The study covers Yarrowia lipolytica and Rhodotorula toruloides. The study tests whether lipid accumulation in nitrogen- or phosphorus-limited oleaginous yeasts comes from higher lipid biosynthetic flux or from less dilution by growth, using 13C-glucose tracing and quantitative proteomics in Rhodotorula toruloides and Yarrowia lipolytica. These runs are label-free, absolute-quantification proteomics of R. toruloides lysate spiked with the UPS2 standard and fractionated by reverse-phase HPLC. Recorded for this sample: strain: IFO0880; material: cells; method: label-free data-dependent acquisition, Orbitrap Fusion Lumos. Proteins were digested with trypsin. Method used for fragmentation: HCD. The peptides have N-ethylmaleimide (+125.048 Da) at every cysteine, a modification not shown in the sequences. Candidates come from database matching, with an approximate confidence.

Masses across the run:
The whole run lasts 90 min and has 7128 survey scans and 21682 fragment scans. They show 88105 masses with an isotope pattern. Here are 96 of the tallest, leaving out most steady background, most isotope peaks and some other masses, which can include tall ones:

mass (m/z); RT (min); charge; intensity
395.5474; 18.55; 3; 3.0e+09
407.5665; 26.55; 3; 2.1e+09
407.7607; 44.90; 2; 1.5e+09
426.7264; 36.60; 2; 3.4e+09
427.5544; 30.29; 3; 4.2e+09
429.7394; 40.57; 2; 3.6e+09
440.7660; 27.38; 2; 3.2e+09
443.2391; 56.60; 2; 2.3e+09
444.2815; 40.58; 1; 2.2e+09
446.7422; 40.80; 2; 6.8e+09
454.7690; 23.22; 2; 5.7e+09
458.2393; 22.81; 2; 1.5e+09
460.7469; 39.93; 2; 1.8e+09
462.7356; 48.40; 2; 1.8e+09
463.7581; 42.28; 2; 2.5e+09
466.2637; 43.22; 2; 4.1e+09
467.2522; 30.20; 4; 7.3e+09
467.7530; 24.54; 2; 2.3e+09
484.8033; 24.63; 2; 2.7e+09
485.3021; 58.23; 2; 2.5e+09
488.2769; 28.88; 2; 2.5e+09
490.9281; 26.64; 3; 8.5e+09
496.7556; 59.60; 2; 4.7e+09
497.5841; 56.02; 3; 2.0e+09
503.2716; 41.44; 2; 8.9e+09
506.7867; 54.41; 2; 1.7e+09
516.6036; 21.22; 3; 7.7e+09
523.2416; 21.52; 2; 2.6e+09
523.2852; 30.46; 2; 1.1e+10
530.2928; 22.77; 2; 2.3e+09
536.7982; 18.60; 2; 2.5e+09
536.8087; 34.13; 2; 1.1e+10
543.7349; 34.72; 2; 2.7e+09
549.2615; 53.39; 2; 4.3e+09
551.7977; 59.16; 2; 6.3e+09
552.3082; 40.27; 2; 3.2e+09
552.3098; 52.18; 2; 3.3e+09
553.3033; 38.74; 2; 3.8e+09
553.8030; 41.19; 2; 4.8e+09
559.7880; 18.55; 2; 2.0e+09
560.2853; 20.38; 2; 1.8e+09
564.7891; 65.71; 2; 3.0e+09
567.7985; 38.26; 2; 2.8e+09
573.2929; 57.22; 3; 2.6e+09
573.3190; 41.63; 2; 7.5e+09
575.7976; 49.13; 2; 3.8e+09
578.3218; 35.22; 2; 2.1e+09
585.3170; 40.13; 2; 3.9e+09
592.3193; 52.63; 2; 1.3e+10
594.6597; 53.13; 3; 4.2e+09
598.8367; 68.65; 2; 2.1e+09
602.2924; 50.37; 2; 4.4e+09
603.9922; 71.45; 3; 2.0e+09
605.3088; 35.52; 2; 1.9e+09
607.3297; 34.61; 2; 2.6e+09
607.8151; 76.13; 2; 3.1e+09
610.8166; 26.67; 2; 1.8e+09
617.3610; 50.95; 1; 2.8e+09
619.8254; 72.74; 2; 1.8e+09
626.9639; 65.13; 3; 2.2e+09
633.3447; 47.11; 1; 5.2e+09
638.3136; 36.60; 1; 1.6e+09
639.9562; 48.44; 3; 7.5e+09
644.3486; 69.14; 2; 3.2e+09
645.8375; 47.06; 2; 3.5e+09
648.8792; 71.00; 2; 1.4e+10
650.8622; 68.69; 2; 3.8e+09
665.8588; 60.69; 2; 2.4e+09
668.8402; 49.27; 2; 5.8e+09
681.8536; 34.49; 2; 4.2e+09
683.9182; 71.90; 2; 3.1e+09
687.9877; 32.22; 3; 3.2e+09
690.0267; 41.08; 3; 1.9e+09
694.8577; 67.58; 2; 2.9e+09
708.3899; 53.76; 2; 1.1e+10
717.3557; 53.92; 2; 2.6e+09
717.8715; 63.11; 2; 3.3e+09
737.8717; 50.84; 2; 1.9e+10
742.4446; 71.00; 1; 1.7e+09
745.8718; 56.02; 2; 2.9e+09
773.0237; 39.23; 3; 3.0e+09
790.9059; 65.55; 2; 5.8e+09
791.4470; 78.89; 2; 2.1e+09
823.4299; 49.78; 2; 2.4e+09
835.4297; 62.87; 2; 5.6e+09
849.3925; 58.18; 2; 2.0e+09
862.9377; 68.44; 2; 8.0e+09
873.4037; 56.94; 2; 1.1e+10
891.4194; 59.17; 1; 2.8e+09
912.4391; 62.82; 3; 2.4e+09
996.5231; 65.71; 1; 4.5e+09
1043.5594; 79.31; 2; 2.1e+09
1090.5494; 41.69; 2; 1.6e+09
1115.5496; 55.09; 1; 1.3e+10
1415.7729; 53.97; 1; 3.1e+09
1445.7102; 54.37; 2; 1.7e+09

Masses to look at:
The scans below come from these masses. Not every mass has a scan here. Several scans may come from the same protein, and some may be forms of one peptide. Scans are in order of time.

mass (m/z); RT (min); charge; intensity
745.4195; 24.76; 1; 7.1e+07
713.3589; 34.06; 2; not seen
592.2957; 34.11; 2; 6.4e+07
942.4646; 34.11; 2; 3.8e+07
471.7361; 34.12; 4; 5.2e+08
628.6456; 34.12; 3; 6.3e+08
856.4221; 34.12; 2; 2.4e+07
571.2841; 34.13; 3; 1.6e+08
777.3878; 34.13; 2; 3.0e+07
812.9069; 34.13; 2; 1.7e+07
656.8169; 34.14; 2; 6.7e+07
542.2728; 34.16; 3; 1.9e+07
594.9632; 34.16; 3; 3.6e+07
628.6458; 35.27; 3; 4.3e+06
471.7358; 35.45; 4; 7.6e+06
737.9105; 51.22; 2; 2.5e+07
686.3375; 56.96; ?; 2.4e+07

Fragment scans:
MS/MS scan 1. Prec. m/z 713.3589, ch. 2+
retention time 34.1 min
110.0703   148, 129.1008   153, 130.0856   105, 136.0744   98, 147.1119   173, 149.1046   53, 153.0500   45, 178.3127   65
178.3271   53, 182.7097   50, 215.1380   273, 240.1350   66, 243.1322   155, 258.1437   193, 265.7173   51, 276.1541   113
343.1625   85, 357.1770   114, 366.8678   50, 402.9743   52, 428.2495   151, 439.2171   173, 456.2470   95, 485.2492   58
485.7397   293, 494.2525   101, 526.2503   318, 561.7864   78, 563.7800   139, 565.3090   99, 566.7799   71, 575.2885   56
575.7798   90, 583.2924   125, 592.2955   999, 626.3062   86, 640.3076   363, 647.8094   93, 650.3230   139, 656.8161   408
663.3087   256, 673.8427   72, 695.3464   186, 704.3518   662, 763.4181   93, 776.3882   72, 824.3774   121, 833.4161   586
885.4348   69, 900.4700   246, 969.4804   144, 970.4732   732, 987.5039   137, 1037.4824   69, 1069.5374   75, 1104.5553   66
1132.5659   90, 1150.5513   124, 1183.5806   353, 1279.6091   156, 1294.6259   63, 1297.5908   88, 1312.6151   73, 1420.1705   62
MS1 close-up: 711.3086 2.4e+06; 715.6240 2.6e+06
Sequence: LEGGVHGLHSYEK [99%]
Peak labels: 592.2955 -> y11²⁺ | 970.4732 -> y8 | 704.3518 -> parent-H2O²⁺ | 833.4161 -> y7 | 656.8161 -> y12²⁺ | 640.3076 -> b12²⁺ | 1183.5806 -> y11 | 526.2503 -> y4 | 485.7397 -> y8²⁺ | 215.1380 -> a2 | 663.3087 -> y5 | 900.4700 -> b9 | 258.1437 -> y2-H2O | 439.2171 -> y3 | 147.1119 -> y1 | 1279.6091 -> b12 | 243.1322 -> b2 | 129.1008 -> y1-H2O | 428.2495 -> a5 | 110.0703 -> Imm-H | 969.4804 -> b10-H2O | 563.7800 -> y10²⁺ | 650.3230 -> b7 | 987.5039 -> b10 | 583.2924 -> y11-H2O²⁺ | 1150.5513 -> b11 | 357.1770 -> b4 | 276.1541 -> y2 | 130.0856 -> y1-NH3 | 494.2525 -> b10²⁺ | 136.0744 -> Imm-Y | 456.2470 -> b5 | 647.8094 -> y12-H2O²⁺ | 763.4181 -> b8 | 575.7798 -> b11²⁺ | 1132.5659 -> b11-H2O | 343.1625 -> int EGGV | 1069.5374 -> y9 | 1312.6151 -> y12 | 776.3882 -> y6 | 566.7799 -> b11-H2O²⁺ | 1294.6259 -> y12-H2O | 485.2492 -> b10-H2O²⁺ | 575.2885 -> b6-H2O

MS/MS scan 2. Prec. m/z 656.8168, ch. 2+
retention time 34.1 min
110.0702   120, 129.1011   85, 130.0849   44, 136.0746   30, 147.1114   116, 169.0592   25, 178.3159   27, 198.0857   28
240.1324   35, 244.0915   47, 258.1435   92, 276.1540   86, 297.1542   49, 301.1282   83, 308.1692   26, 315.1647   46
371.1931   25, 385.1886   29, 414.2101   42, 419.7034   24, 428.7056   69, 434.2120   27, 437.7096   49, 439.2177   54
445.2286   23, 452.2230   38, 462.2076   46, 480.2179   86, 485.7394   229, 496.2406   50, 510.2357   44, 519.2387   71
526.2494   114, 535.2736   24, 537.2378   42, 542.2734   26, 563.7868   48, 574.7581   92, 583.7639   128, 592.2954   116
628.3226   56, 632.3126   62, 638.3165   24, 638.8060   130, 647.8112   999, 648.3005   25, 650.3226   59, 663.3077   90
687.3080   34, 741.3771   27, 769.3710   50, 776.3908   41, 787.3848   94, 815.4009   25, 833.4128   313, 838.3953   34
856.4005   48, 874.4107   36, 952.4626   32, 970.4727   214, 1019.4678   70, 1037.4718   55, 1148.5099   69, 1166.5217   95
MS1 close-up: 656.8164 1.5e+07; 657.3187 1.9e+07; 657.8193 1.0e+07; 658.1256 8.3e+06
Against scan 1, this peptide measures about 113.08 Da lighter. The peaks in common include scan 1's y4, y5, y6, y7, y8, y8²⁺, y10²⁺ and y11²⁺. Shifted by that mass: that scan's b4 to 244.0915 (b3 here), b7 to 537.2378 (b6 here), b8 to 650.3226 (b7 here), b9 to 787.3848 (b8 here), b10 to 874.4107 (b9 here).
Sequence: EGGVHGLHSYEK [99%]
Peak labels: 647.8112 -> parent-H2O²⁺ | 833.4128 -> y7 | 485.7394 -> y8²⁺ | 970.4727 -> y8 | 583.7639 -> b11²⁺ | 110.0702 -> Imm-H | 147.1114 -> y1 | 592.2954 -> y11²⁺ | 526.2494 -> y4 | 1166.5217 -> b11 | 787.3848 -> b8 | 574.7581 -> b11-H2O²⁺ | 258.1435 -> y2-H2O | 663.3077 -> y5 | 276.1540 -> y2 | 480.2179 -> b5 | 129.1011 -> y1-H2O | 519.2387 -> b10²⁺ | 1019.4678 -> b10-H2O | 428.7056 -> b9-H2O²⁺ | 1148.5099 -> b11-H2O | 632.3126 -> b7-H2O | 650.3226 -> b7 | 1037.4718 -> b10 | 439.2177 -> y3 | 769.3710 -> b8-H2O | 437.7096 -> b9²⁺ | 856.4005 -> b9-H2O | 563.7868 -> y10²⁺ | 244.0915 -> b3 | 462.2076 -> b5-H2O | 510.2357 -> b10-H2O²⁺ | 130.0849 -> y1-NH3 | 537.2378 -> b6 | 776.3908 -> y6 | 452.2230 -> a5 | 874.4107 -> b9 | 952.4626 -> y8-H2O | 136.0746 -> Imm-Y | 385.1886 -> b8-H2O²⁺ | 308.1692 -> int HGL | 815.4009 -> y7-H2O | 648.3005 -> parent-NH3²⁺ | 169.0592 -> b2-H2O | 535.2736 -> y9²⁺ | 445.2286 -> int HGLH

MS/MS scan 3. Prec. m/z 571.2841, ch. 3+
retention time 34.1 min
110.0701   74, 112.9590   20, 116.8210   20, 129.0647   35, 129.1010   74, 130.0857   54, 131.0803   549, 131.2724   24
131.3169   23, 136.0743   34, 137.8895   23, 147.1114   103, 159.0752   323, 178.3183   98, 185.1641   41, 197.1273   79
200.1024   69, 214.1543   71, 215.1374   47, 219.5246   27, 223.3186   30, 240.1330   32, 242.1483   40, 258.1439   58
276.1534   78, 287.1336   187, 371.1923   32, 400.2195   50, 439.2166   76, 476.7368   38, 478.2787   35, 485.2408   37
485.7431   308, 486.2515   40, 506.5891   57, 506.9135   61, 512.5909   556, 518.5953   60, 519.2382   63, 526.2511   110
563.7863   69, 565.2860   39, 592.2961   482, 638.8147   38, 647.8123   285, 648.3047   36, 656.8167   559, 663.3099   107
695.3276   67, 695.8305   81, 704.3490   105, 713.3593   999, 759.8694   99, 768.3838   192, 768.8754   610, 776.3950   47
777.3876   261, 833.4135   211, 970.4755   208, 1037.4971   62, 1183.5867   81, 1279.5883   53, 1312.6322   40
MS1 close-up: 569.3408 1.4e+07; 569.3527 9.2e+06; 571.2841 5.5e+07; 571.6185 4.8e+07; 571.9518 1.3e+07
Compared with scan 1, this peptide measures about 286.13 Da heavier. The peaks in common include scan 1's y7, y8, y8²⁺, y10²⁺, y11, y11²⁺, y12 and y12²⁺.
Sequence: SAQLEGGVHGLHSYEK [99%]
Peak labels: 713.3593 -> y13²⁺ | 768.8754 -> y14-NH3²⁺ | 656.8167 -> y12²⁺ | 131.0803 -> a2 | 592.2961 -> y11²⁺ | 159.0752 -> b2 | 485.7431 -> y8²⁺ | 647.8123 -> y12-H2O²⁺ | 777.3876 -> y14²⁺ | 833.4135 -> y7 | 970.4755 -> y8 | 768.3838 -> y14-H2O²⁺ | 287.1336 -> b3 | 526.2511 -> y4 | 663.3099 -> y5 | 704.3490 -> y13-H2O²⁺ | 147.1114 -> y1 | 1183.5867 -> y11 | 276.1534 -> y2 | 439.2166 -> y3 | 129.1010 -> y1-H2O | 110.0701 -> Imm-H | 214.1543 -> int QL-CO | 563.7863 -> y10²⁺ | 200.1024 -> int AQ | 518.5953 -> y14³⁺ | 258.1439 -> y2-H2O | 130.0857 -> y1-NH3 | 400.2195 -> b4 | 776.3950 -> y6 | 1312.6322 -> y12 | 242.1483 -> int QL | 565.2860 -> parent-H2O³⁺ | 476.7368 -> y8-H2O²⁺ | 648.3047 -> y12-NH3²⁺ | 136.0743 -> Imm-Y | 371.1923 -> int QLE

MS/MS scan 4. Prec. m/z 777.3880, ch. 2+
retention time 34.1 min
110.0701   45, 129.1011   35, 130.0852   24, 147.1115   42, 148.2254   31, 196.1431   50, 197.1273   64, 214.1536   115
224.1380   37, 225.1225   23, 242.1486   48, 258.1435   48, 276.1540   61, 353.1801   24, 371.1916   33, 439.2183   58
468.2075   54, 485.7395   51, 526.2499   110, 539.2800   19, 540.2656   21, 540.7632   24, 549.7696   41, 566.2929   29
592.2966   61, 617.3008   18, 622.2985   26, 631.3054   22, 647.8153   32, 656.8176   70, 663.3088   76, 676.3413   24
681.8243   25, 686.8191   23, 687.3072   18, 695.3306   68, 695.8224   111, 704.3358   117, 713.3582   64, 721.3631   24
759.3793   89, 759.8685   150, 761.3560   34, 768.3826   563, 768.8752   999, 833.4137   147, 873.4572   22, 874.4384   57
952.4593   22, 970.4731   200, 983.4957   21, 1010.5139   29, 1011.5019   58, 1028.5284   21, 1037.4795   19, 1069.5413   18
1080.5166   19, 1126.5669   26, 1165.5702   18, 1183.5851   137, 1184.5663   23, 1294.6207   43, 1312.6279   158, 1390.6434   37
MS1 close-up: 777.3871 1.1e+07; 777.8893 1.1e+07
Relative to scan 1, the neutral mass is about 128.06 Da heavier. The peaks in common include scan 1's y7, y8, y8²⁺, y9, y11, y11²⁺, y12 and y12²⁺. Shifted by that mass, divided by the ion's charge: that scan's b2 to 371.1916 (b3 here), b9 to 1028.5284 (b10 here), b12²⁺ to 704.3358 (b13²⁺ here).
Sequence: QLEGGVHGLHSYEK [99%]
Peak labels: 768.8752 -> parent-NH3²⁺ | 768.3826 -> parent-H2O²⁺ | 970.4731 -> y8 | 1312.6279 -> y12 | 833.4137 -> y7 | 1183.5851 -> y11 | 704.3358 -> b13²⁺ | 214.1536 -> a2 | 695.8224 -> b13-NH3²⁺ | 526.2499 -> y4 | 663.3088 -> y5 | 656.8176 -> y12²⁺ | 695.3306 -> b13-H2O²⁺ | 713.3582 -> y13²⁺ | 592.2966 -> y11²⁺ | 276.1540 -> y2 | 439.2183 -> y3 | 1011.5019 -> b10-NH3 | 874.4384 -> b9-NH3 | 468.2075 -> b5-NH3 | 485.7395 -> y8²⁺ | 242.1486 -> b2 | 258.1435 -> y2-H2O | 110.0701 -> Imm-H | 1294.6207 -> y12-H2O | 147.1115 -> y1 | 549.7696 -> b11-NH3²⁺ | 1390.6434 -> b13-NH3 | 224.1380 -> b2-H2O | 129.1011 -> y1-H2O | 761.3560 -> b8-NH3 | 371.1916 -> b3 | 647.8153 -> y12-H2O²⁺ | 1010.5139 -> b10-H2O | 566.2929 -> b6-H2O | 1126.5669 -> y10 | 721.3631 -> b7 | 353.1801 -> b3-H2O | 130.0852 -> y1-NH3 | 225.1225 -> b2-NH3 | 873.4572 -> b9-H2O | 952.4593 -> y8-H2O | 631.3054 -> b12-NH3²⁺ | 1028.5284 -> b10 | 1069.5413 -> y9 | 1165.5702 -> y11-H2O

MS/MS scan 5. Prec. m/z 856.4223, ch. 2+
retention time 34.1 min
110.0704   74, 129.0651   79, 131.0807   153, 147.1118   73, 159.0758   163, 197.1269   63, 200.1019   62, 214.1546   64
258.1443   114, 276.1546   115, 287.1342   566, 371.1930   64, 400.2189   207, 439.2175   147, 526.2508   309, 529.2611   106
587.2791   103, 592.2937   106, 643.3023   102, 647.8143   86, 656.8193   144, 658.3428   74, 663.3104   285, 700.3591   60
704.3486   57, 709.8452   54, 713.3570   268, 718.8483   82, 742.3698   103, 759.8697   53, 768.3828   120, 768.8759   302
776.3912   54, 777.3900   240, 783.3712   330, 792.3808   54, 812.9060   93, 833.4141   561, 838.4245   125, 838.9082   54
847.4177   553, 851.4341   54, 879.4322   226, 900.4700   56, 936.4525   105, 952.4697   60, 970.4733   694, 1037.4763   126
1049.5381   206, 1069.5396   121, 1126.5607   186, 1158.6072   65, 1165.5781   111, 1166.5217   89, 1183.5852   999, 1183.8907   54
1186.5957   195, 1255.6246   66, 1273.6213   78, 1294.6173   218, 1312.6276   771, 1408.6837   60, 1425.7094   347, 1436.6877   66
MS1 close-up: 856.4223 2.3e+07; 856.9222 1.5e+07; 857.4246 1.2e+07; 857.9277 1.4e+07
Same neutral mass as scan 3, in a different charge state and at about the same time. Recurring here: that scan's y7, y8, y11, y11²⁺, y12, y12²⁺, y13²⁺ and y14²⁺.
Sequence: SAQLEGGVHGLHSYEK [99%]
Peak labels: 1183.5852 -> y11 | 1312.6276 -> y12 | 970.4733 -> y8 | 287.1342 -> b3 | 833.4141 -> y7 | 847.4177 -> parent-H2O²⁺ | 1425.7094 -> y13 | 783.3712 -> b15²⁺ | 526.2508 -> y4 | 768.8759 -> y14-NH3²⁺ | 663.3104 -> y5 | 713.3570 -> y13²⁺ | 777.3900 -> y14²⁺ | 879.4322 -> b9 | 1294.6173 -> y12-H2O | 400.2189 -> b4 | 1049.5381 -> b11 | 1186.5957 -> b12 | 1126.5607 -> y10 | 159.0758 -> b2 | 131.0807 -> a2 | 439.2175 -> y3 | 656.8193 -> y12²⁺ | 1069.5396 -> y9 | 768.3828 -> y14-H2O²⁺ | 276.1546 -> y2 | 258.1443 -> y2-H2O | 1165.5781 -> y11-H2O | 592.2937 -> y11²⁺ | 529.2611 -> b5 | 936.4525 -> b10 | 742.3698 -> b8 | 643.3023 -> b7 | 812.9060 -> y15²⁺ | 647.8143 -> y12-H2O²⁺ | 718.8483 -> b14²⁺ | 1273.6213 -> b13 | 110.0704 -> Imm-H | 147.1118 -> y1 | 1255.6246 -> b13-H2O | 1436.6877 -> b14 | 1158.6072 -> a12 | 371.1930 -> int QLE | 200.1019 -> int AQ | 952.4697 -> y8-H2O | 1408.6837 -> y13-NH3 | 704.3486 -> y13-H2O²⁺ | 709.8452 -> b14-H2O²⁺ | 776.3912 -> y6 | 851.4341 -> a9

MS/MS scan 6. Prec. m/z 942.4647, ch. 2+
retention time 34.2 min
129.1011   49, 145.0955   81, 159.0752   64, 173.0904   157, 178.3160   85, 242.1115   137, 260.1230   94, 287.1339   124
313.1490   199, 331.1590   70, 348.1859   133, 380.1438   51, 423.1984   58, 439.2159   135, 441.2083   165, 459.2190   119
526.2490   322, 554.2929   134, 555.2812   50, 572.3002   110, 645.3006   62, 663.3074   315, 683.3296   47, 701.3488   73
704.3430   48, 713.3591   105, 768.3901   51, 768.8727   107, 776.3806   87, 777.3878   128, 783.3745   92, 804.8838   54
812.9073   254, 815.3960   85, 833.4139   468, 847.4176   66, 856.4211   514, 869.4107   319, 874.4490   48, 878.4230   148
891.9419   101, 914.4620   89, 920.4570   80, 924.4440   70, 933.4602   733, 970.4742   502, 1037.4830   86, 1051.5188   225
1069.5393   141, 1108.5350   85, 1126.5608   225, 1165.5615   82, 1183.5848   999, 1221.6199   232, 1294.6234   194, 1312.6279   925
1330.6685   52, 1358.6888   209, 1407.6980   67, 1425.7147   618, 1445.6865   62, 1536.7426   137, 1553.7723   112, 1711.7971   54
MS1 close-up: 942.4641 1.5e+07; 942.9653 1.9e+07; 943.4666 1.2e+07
Against scan 3, this peptide measures about 172.08 Da heavier. The two peak together, so the shorter may have broken off the longer in the ion source. Shared peaks include that scan's y4, y5, y7, y8, y11, y12, y13²⁺ and y14²⁺. Moved by the same mass: scan 3's b2 to 331.1590 (b4 here), b3 to 459.2190 (b5 here), b4 to 572.3002 (b6 here).
Sequence: TASAQLEGGVHGLHSYEK [99%]
Peak labels: 1183.5848 -> y11 | 1312.6279 -> y12 | 933.4602 -> parent-H2O²⁺ | 1425.7147 -> y13 | 856.4211 -> y16²⁺ | 970.4742 -> y8 | 833.4139 -> y7 | 526.2490 -> y4 | 869.4107 -> b17²⁺ | 663.3074 -> y5 | 812.9073 -> y15²⁺ | 1221.6199 -> b13 | 1126.5608 -> y10 | 1051.5188 -> b11 | 1358.6888 -> b14 | 313.1490 -> b4-H2O | 1294.6234 -> y12-H2O | 441.2083 -> b5-H2O | 173.0904 -> b2 | 1069.5393 -> y9 | 1536.7426 -> y14-NH3 | 242.1115 -> b3-H2O | 439.2159 -> y3 | 554.2929 -> b6-H2O | 777.3878 -> y14²⁺ | 287.1339 -> int SAQ | 459.2190 -> b5 | 1553.7723 -> y14 | 572.3002 -> b6 | 768.8727 -> y14-NH3²⁺ | 713.3591 -> y13²⁺ | 891.9419 -> y17²⁺ | 260.1230 -> b3 | 914.4620 -> b10 | 1108.5350 -> b12 | 815.3960 -> b9 | 1165.5615 -> y11-H2O | 145.0955 -> a2 | 701.3488 -> b7 | 331.1590 -> b4 | 1407.6980 -> y13-H2O | 847.4176 -> y16-H2O²⁺ | 159.0752 -> int AS | 645.3006 -> y5-H2O | 804.8838 -> b16²⁺ | 768.3901 -> y14-H2O²⁺ | 380.1438 -> int SYE | 555.2812 -> b6-NH3 | 129.1011 -> y1-H2O | 683.3296 -> b7-H2O

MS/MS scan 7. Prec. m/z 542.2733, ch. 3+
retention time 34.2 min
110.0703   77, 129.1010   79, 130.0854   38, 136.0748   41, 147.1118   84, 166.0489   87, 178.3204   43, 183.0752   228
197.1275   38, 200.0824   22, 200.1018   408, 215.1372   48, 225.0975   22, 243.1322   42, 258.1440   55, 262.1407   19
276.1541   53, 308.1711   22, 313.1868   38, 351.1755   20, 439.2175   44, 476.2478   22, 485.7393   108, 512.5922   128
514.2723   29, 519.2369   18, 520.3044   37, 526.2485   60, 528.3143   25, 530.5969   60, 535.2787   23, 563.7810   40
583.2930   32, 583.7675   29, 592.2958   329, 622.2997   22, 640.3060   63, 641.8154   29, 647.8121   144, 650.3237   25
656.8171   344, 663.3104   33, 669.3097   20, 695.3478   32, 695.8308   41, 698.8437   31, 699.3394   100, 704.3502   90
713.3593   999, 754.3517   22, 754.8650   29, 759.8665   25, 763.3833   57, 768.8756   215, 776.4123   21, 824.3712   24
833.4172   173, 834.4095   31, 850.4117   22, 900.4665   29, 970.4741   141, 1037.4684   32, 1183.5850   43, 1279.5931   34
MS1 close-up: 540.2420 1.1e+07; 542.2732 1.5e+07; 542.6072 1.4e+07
Against scan 4, the neutral mass is about 71.04 Da heavier. The two peak together, so the shorter may have broken off the longer in the ion source. Shared peaks include that scan's y5, y7, y8, y8²⁺, y11, y11²⁺, y12²⁺ and y13²⁺. Moved by the same mass: that scan's b2 to 313.1868 (b3 here).
Sequence: AQLEGGVHGLHSYEK [99%]
Peak labels: 713.3593 -> y13²⁺ | 200.1018 -> b2 | 656.8171 -> y12²⁺ | 592.2958 -> y11²⁺ | 183.0752 -> b2-NH3 | 768.8756 -> y14-NH3²⁺ | 833.4172 -> y7 | 647.8121 -> y12-H2O²⁺ | 970.4741 -> y8 | 485.7393 -> y8²⁺ | 704.3502 -> y13-H2O²⁺ | 147.1118 -> y1 | 129.1010 -> y1-H2O | 110.0703 -> Imm-H | 526.2485 -> y4 | 258.1440 -> y2-H2O | 276.1541 -> y2 | 215.1372 -> int LE-CO | 439.2175 -> y3 | 1183.5850 -> y11 | 243.1322 -> int LE | 136.0748 -> Imm-Y | 563.7810 -> y10²⁺ | 130.0854 -> y1-NH3 | 313.1868 -> b3 | 663.3104 -> y5 | 583.2930 -> y11-H2O²⁺ | 535.2787 -> y9²⁺ | 225.0975 -> int HS | 308.1711 -> int HGL | 351.1755 -> int GGVH

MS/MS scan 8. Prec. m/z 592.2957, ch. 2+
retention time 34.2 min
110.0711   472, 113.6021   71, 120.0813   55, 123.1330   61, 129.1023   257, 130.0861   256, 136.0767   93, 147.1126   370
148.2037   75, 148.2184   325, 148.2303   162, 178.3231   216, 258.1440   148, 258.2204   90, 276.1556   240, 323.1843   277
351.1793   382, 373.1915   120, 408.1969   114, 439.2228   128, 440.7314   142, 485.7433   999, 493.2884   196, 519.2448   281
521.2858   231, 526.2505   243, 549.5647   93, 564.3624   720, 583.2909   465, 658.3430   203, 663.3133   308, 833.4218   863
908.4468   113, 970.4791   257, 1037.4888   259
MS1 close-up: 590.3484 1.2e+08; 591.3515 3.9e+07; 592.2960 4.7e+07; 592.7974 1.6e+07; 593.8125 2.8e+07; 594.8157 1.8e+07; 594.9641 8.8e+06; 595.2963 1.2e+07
Relative to scan 2, the neutral mass is about 129.04 Da lighter. The two peak together, so the shorter may have broken off the longer in the ion source. The peaks in common include scan 2's y1, y2, y3, y4, y5, y7, y8 and y8²⁺. Shifted by that mass, divided by the ion's charge: that scan's b5 to 351.1793 (b4 here), b6 to 408.1969 (b5 here), b7 to 521.2858 (b6 here), b8 to 658.3430 (b7 here), b9²⁺ to 373.1915 (b8²⁺ here).
Sequence: GGVHGLHSYEK [99%]
Peak labels: 485.7433 -> y8²⁺ | 833.4218 -> y7 | 110.0711 -> Imm-H | 583.2909 -> parent-H2O²⁺ | 351.1793 -> b4 | 147.1126 -> y1 | 663.3133 -> y5 | 519.2448 -> b10²⁺ | 323.1843 -> a4 | 1037.4888 -> b10 | 129.1023 -> y1-H2O | 970.4791 -> y8 | 130.0861 -> y1-NH3 | 526.2505 -> y4 | 276.1556 -> y2 | 521.2858 -> b6 | 658.3430 -> b7 | 493.2884 -> a6 | 258.1440 -> y2-H2O | 439.2228 -> y3 | 373.1915 -> b8²⁺ | 408.1969 -> b5 | 908.4468 -> b9 | 136.0767 -> Imm-Y

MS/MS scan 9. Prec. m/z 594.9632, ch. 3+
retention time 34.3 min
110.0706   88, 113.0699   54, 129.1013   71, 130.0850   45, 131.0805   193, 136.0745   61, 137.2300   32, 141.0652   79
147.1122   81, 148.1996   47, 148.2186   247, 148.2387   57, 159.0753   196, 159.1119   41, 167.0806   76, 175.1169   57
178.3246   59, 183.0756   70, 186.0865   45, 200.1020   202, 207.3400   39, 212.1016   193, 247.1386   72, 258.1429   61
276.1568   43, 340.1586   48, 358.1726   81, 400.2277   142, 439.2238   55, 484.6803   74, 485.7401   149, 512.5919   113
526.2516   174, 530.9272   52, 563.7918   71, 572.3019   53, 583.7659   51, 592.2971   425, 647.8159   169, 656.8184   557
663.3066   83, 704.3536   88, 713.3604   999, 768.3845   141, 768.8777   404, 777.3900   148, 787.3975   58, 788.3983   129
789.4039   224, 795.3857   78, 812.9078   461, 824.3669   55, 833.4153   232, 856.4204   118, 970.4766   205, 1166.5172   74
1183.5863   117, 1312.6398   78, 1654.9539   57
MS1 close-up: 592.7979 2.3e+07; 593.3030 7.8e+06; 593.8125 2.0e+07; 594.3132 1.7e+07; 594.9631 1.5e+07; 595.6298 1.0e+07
Against scan 3, this peptide measures about 71.04 Da heavier. The two peak together, so the shorter may have broken off the longer in the ion source. Recurring here: that scan's y8²⁺, y10²⁺, y11, y11²⁺, y12, y12²⁺, y13²⁺ and y14²⁺. Moved by the same mass: that scan's b3 to 358.1726 (b4 here).
Sequence: ASAQLEGGVHGLHSYEK [99%]
Peak labels: 713.3604 -> y13²⁺ | 656.8184 -> y12²⁺ | 812.9078 -> y15²⁺ | 592.2971 -> y11²⁺ | 768.8777 -> y14-NH3²⁺ | 833.4153 -> y7 | 970.4766 -> y8 | 200.1020 -> int AQ | 159.0753 -> b2 | 131.0805 -> a2 | 212.1016 -> b3-H2O | 526.2516 -> y4 | 647.8159 -> y12-H2O²⁺ | 485.7401 -> y8²⁺ | 777.3900 -> y14²⁺ | 768.3845 -> y14-H2O²⁺ | 856.4204 -> y16²⁺ | 1183.5863 -> y11 | 110.0706 -> Imm-H | 704.3536 -> y13-H2O²⁺ | 663.3066 -> y5 | 358.1726 -> b4 | 147.1122 -> y1 | 141.0652 -> b2-H2O | 1312.6398 -> y12 | 129.1013 -> y1-H2O | 563.7918 -> y10²⁺ | 136.0745 -> Imm-Y | 258.1429 -> y2-H2O | 439.2238 -> y3 | 340.1586 -> b4-H2O | 130.0850 -> y1-NH3 | 276.1568 -> y2

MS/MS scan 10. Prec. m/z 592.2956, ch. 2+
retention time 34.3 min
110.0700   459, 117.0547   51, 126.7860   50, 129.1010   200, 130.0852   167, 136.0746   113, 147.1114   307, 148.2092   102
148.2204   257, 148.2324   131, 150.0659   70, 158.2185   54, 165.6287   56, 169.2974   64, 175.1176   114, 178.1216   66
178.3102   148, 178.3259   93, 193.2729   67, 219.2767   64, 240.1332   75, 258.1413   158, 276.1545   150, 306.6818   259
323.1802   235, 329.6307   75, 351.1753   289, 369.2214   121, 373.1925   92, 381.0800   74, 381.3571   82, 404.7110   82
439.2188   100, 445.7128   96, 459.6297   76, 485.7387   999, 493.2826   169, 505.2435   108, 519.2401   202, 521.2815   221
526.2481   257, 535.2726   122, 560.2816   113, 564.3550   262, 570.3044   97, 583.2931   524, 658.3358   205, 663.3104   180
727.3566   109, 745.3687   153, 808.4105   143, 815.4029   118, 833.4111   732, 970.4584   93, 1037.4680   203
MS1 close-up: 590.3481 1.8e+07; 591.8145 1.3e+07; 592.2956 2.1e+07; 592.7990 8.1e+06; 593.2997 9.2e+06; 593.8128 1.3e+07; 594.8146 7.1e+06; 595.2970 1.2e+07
The same precursor as scan 8 and at about the same time. Recurring here: that scan's y1, y2, y3, y4, y5, y7, y8 and y8²⁺.
Sequence: GGVHGLHSYEK [99%]
Peak labels: 485.7387 -> y8²⁺ | 833.4111 -> y7 | 583.2931 -> parent-H2O²⁺ | 110.0700 -> Imm-H | 147.1114 -> y1 | 351.1753 -> b4 | 526.2481 -> y4 | 323.1802 -> a4 | 521.2815 -> b6 | 658.3358 -> b7 | 1037.4680 -> b10 | 519.2401 -> b10²⁺ | 129.1010 -> y1-H2O | 663.3104 -> y5 | 493.2826 -> a6 | 130.0852 -> y1-NH3 | 258.1413 -> y2-H2O | 745.3687 -> b8 | 276.1545 -> y2 | 535.2726 -> y9²⁺ | 815.4029 -> y7-H2O | 136.0746 -> Imm-Y | 727.3566 -> b8-H2O | 439.2188 -> y3 | 445.7128 -> b9-H2O²⁺ | 970.4584 -> y8 | 373.1925 -> b8²⁺

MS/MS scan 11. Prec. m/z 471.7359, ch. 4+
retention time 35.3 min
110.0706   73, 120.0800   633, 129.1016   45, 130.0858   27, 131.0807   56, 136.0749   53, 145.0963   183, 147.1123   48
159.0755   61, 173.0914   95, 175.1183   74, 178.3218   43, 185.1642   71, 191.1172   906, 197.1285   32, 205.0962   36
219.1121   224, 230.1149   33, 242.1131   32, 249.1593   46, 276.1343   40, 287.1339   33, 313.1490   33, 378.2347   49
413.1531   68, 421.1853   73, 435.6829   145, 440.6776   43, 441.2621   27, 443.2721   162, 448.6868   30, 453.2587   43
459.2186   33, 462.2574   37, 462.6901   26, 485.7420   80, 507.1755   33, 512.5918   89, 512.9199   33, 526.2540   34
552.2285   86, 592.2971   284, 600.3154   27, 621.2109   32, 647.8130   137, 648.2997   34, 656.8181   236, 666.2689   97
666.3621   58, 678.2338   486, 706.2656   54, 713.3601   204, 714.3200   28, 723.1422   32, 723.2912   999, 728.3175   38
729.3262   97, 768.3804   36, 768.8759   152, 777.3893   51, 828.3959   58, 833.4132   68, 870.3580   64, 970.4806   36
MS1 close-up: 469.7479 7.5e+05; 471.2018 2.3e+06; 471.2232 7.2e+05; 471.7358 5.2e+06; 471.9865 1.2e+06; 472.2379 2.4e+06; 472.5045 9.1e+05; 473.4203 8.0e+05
The same neutral mass as scan 6, in a different charge state. Shared peaks include scan 6's b2, b5, y4, y7, y8, y13²⁺ and y14²⁺.
Sequence: TASAQLEGGVHGLHSYEK [99%]
Peak labels: 592.2971 -> y11²⁺ | 656.8181 -> y12²⁺ | 713.3601 -> y13²⁺ | 145.0963 -> a2 | 768.8759 -> y14-NH3²⁺ | 647.8130 -> y12-H2O²⁺ | 173.0914 -> b2 | 485.7420 -> y8²⁺ | 110.0706 -> Imm-H | 833.4132 -> y7 | 136.0749 -> Imm-Y | 777.3893 -> y14²⁺ | 147.1123 -> y1 | 129.1016 -> y1-H2O | 970.4806 -> y8 | 768.3804 -> y14-H2O²⁺ | 526.2540 -> y4 | 648.2997 -> y12-NH3²⁺ | 313.1490 -> b4-H2O | 230.1149 -> int ASA | 287.1339 -> int SAQ | 459.2186 -> b5 | 242.1131 -> b3-H2O | 130.0858 -> y1-NH3

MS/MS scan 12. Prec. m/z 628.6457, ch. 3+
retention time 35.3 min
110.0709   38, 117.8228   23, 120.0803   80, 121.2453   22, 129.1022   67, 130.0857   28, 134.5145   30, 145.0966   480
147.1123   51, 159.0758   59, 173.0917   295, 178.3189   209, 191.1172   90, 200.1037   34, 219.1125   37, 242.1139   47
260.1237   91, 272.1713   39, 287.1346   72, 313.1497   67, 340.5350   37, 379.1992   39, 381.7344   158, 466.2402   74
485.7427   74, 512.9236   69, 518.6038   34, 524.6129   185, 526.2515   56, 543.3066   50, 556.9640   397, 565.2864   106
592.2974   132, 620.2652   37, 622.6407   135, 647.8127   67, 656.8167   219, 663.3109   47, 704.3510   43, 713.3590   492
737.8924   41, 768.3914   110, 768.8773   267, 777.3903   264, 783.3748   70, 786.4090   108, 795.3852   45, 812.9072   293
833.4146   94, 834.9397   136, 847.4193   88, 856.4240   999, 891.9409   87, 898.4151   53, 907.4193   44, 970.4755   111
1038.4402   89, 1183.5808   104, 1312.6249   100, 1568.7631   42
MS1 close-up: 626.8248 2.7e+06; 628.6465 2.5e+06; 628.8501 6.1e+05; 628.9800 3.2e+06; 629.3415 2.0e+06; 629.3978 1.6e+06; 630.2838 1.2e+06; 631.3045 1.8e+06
Same neutral mass as scan 6, at another charge. The peaks in common include scan 6's y8, y11, y12, y13²⁺, y14²⁺, y15²⁺, y16²⁺ and y17²⁺.
Sequence: TASAQLEGGVHGLHSYEK [99%]
Peak labels: 856.4240 -> y16²⁺ | 713.3590 -> y13²⁺ | 145.0966 -> a2 | 173.0917 -> b2 | 812.9072 -> y15²⁺ | 768.8773 -> y14-NH3²⁺ | 777.3903 -> y14²⁺ | 656.8167 -> y12²⁺ | 622.6407 -> parent-H2O³⁺ | 592.2974 -> y11²⁺ | 970.4755 -> y8 | 768.3914 -> y14-H2O²⁺ | 1183.5808 -> y11 | 1312.6249 -> y12 | 833.4146 -> y7 | 260.1237 -> b3 | 847.4193 -> y16-H2O²⁺ | 891.9409 -> y17²⁺ | 485.7427 -> y8²⁺ | 287.1346 -> int SAQ | 129.1022 -> y1-H2O | 647.8127 -> y12-H2O²⁺ | 313.1497 -> b4-H2O | 159.0758 -> int AS | 526.2515 -> y4 | 147.1123 -> y1 | 663.3109 -> y5 | 242.1139 -> b3-H2O | 704.3510 -> y13-H2O²⁺ | 110.0709 -> Imm-H | 200.1037 -> int AQ | 130.0857 -> y1-NH3

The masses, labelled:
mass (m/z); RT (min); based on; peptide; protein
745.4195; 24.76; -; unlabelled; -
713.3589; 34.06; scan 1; LEGGVHGLHSYEK; Inosine-5'-monophosphate dehydrogenase (A0A0K3CAJ2)
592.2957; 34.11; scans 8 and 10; GGVHGLHSYEK; Inosine-5'-monophosphate dehydrogenase (A0A0K3CAJ2)
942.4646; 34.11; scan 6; TASAQLEGGVHGLHSYEK; Inosine-5'-monophosphate dehydrogenase (A0A0K3CAJ2)
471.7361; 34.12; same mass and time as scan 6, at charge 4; TASAQLEGGVHGLHSYEK; Inosine-5'-monophosphate dehydrogenase (A0A0K3CAJ2)
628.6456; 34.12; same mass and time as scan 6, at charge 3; TASAQLEGGVHGLHSYEK; Inosine-5'-monophosphate dehydrogenase (A0A0K3CAJ2)
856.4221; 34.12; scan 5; SAQLEGGVHGLHSYEK; Inosine-5'-monophosphate dehydrogenase (A0A0K3CAJ2)
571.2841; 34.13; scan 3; SAQLEGGVHGLHSYEK; Inosine-5'-monophosphate dehydrogenase (A0A0K3CAJ2)
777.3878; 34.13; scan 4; QLEGGVHGLHSYEK; Inosine-5'-monophosphate dehydrogenase (A0A0K3CAJ2)
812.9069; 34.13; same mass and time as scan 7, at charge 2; AQLEGGVHGLHSYEK; Inosine-5'-monophosphate dehydrogenase (A0A0K3CAJ2)
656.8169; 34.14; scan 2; EGGVHGLHSYEK; Inosine-5'-monophosphate dehydrogenase (A0A0K3CAJ2)
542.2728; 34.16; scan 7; AQLEGGVHGLHSYEK; Inosine-5'-monophosphate dehydrogenase (A0A0K3CAJ2)
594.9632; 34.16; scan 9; ASAQLEGGVHGLHSYEK; Inosine-5'-monophosphate dehydrogenase (A0A0K3CAJ2)
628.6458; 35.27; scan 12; TASAQLEGGVHGLHSYEK; Inosine-5'-monophosphate dehydrogenase (A0A0K3CAJ2)
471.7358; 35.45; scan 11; TASAQLEGGVHGLHSYEK; Inosine-5'-monophosphate dehydrogenase (A0A0K3CAJ2)
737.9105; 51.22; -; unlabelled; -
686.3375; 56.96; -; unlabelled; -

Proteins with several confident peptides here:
- Scans 1, 2, 3, 4, 5, 6, 7, 8, 9, 10, 11 and 12: 8 peptides of Inosine-5'-monophosphate dehydrogenase (FGENESH: predicted gene_1.27, A0A0K3CAJ2). These scans cover residues 511-528 of its 532 residues.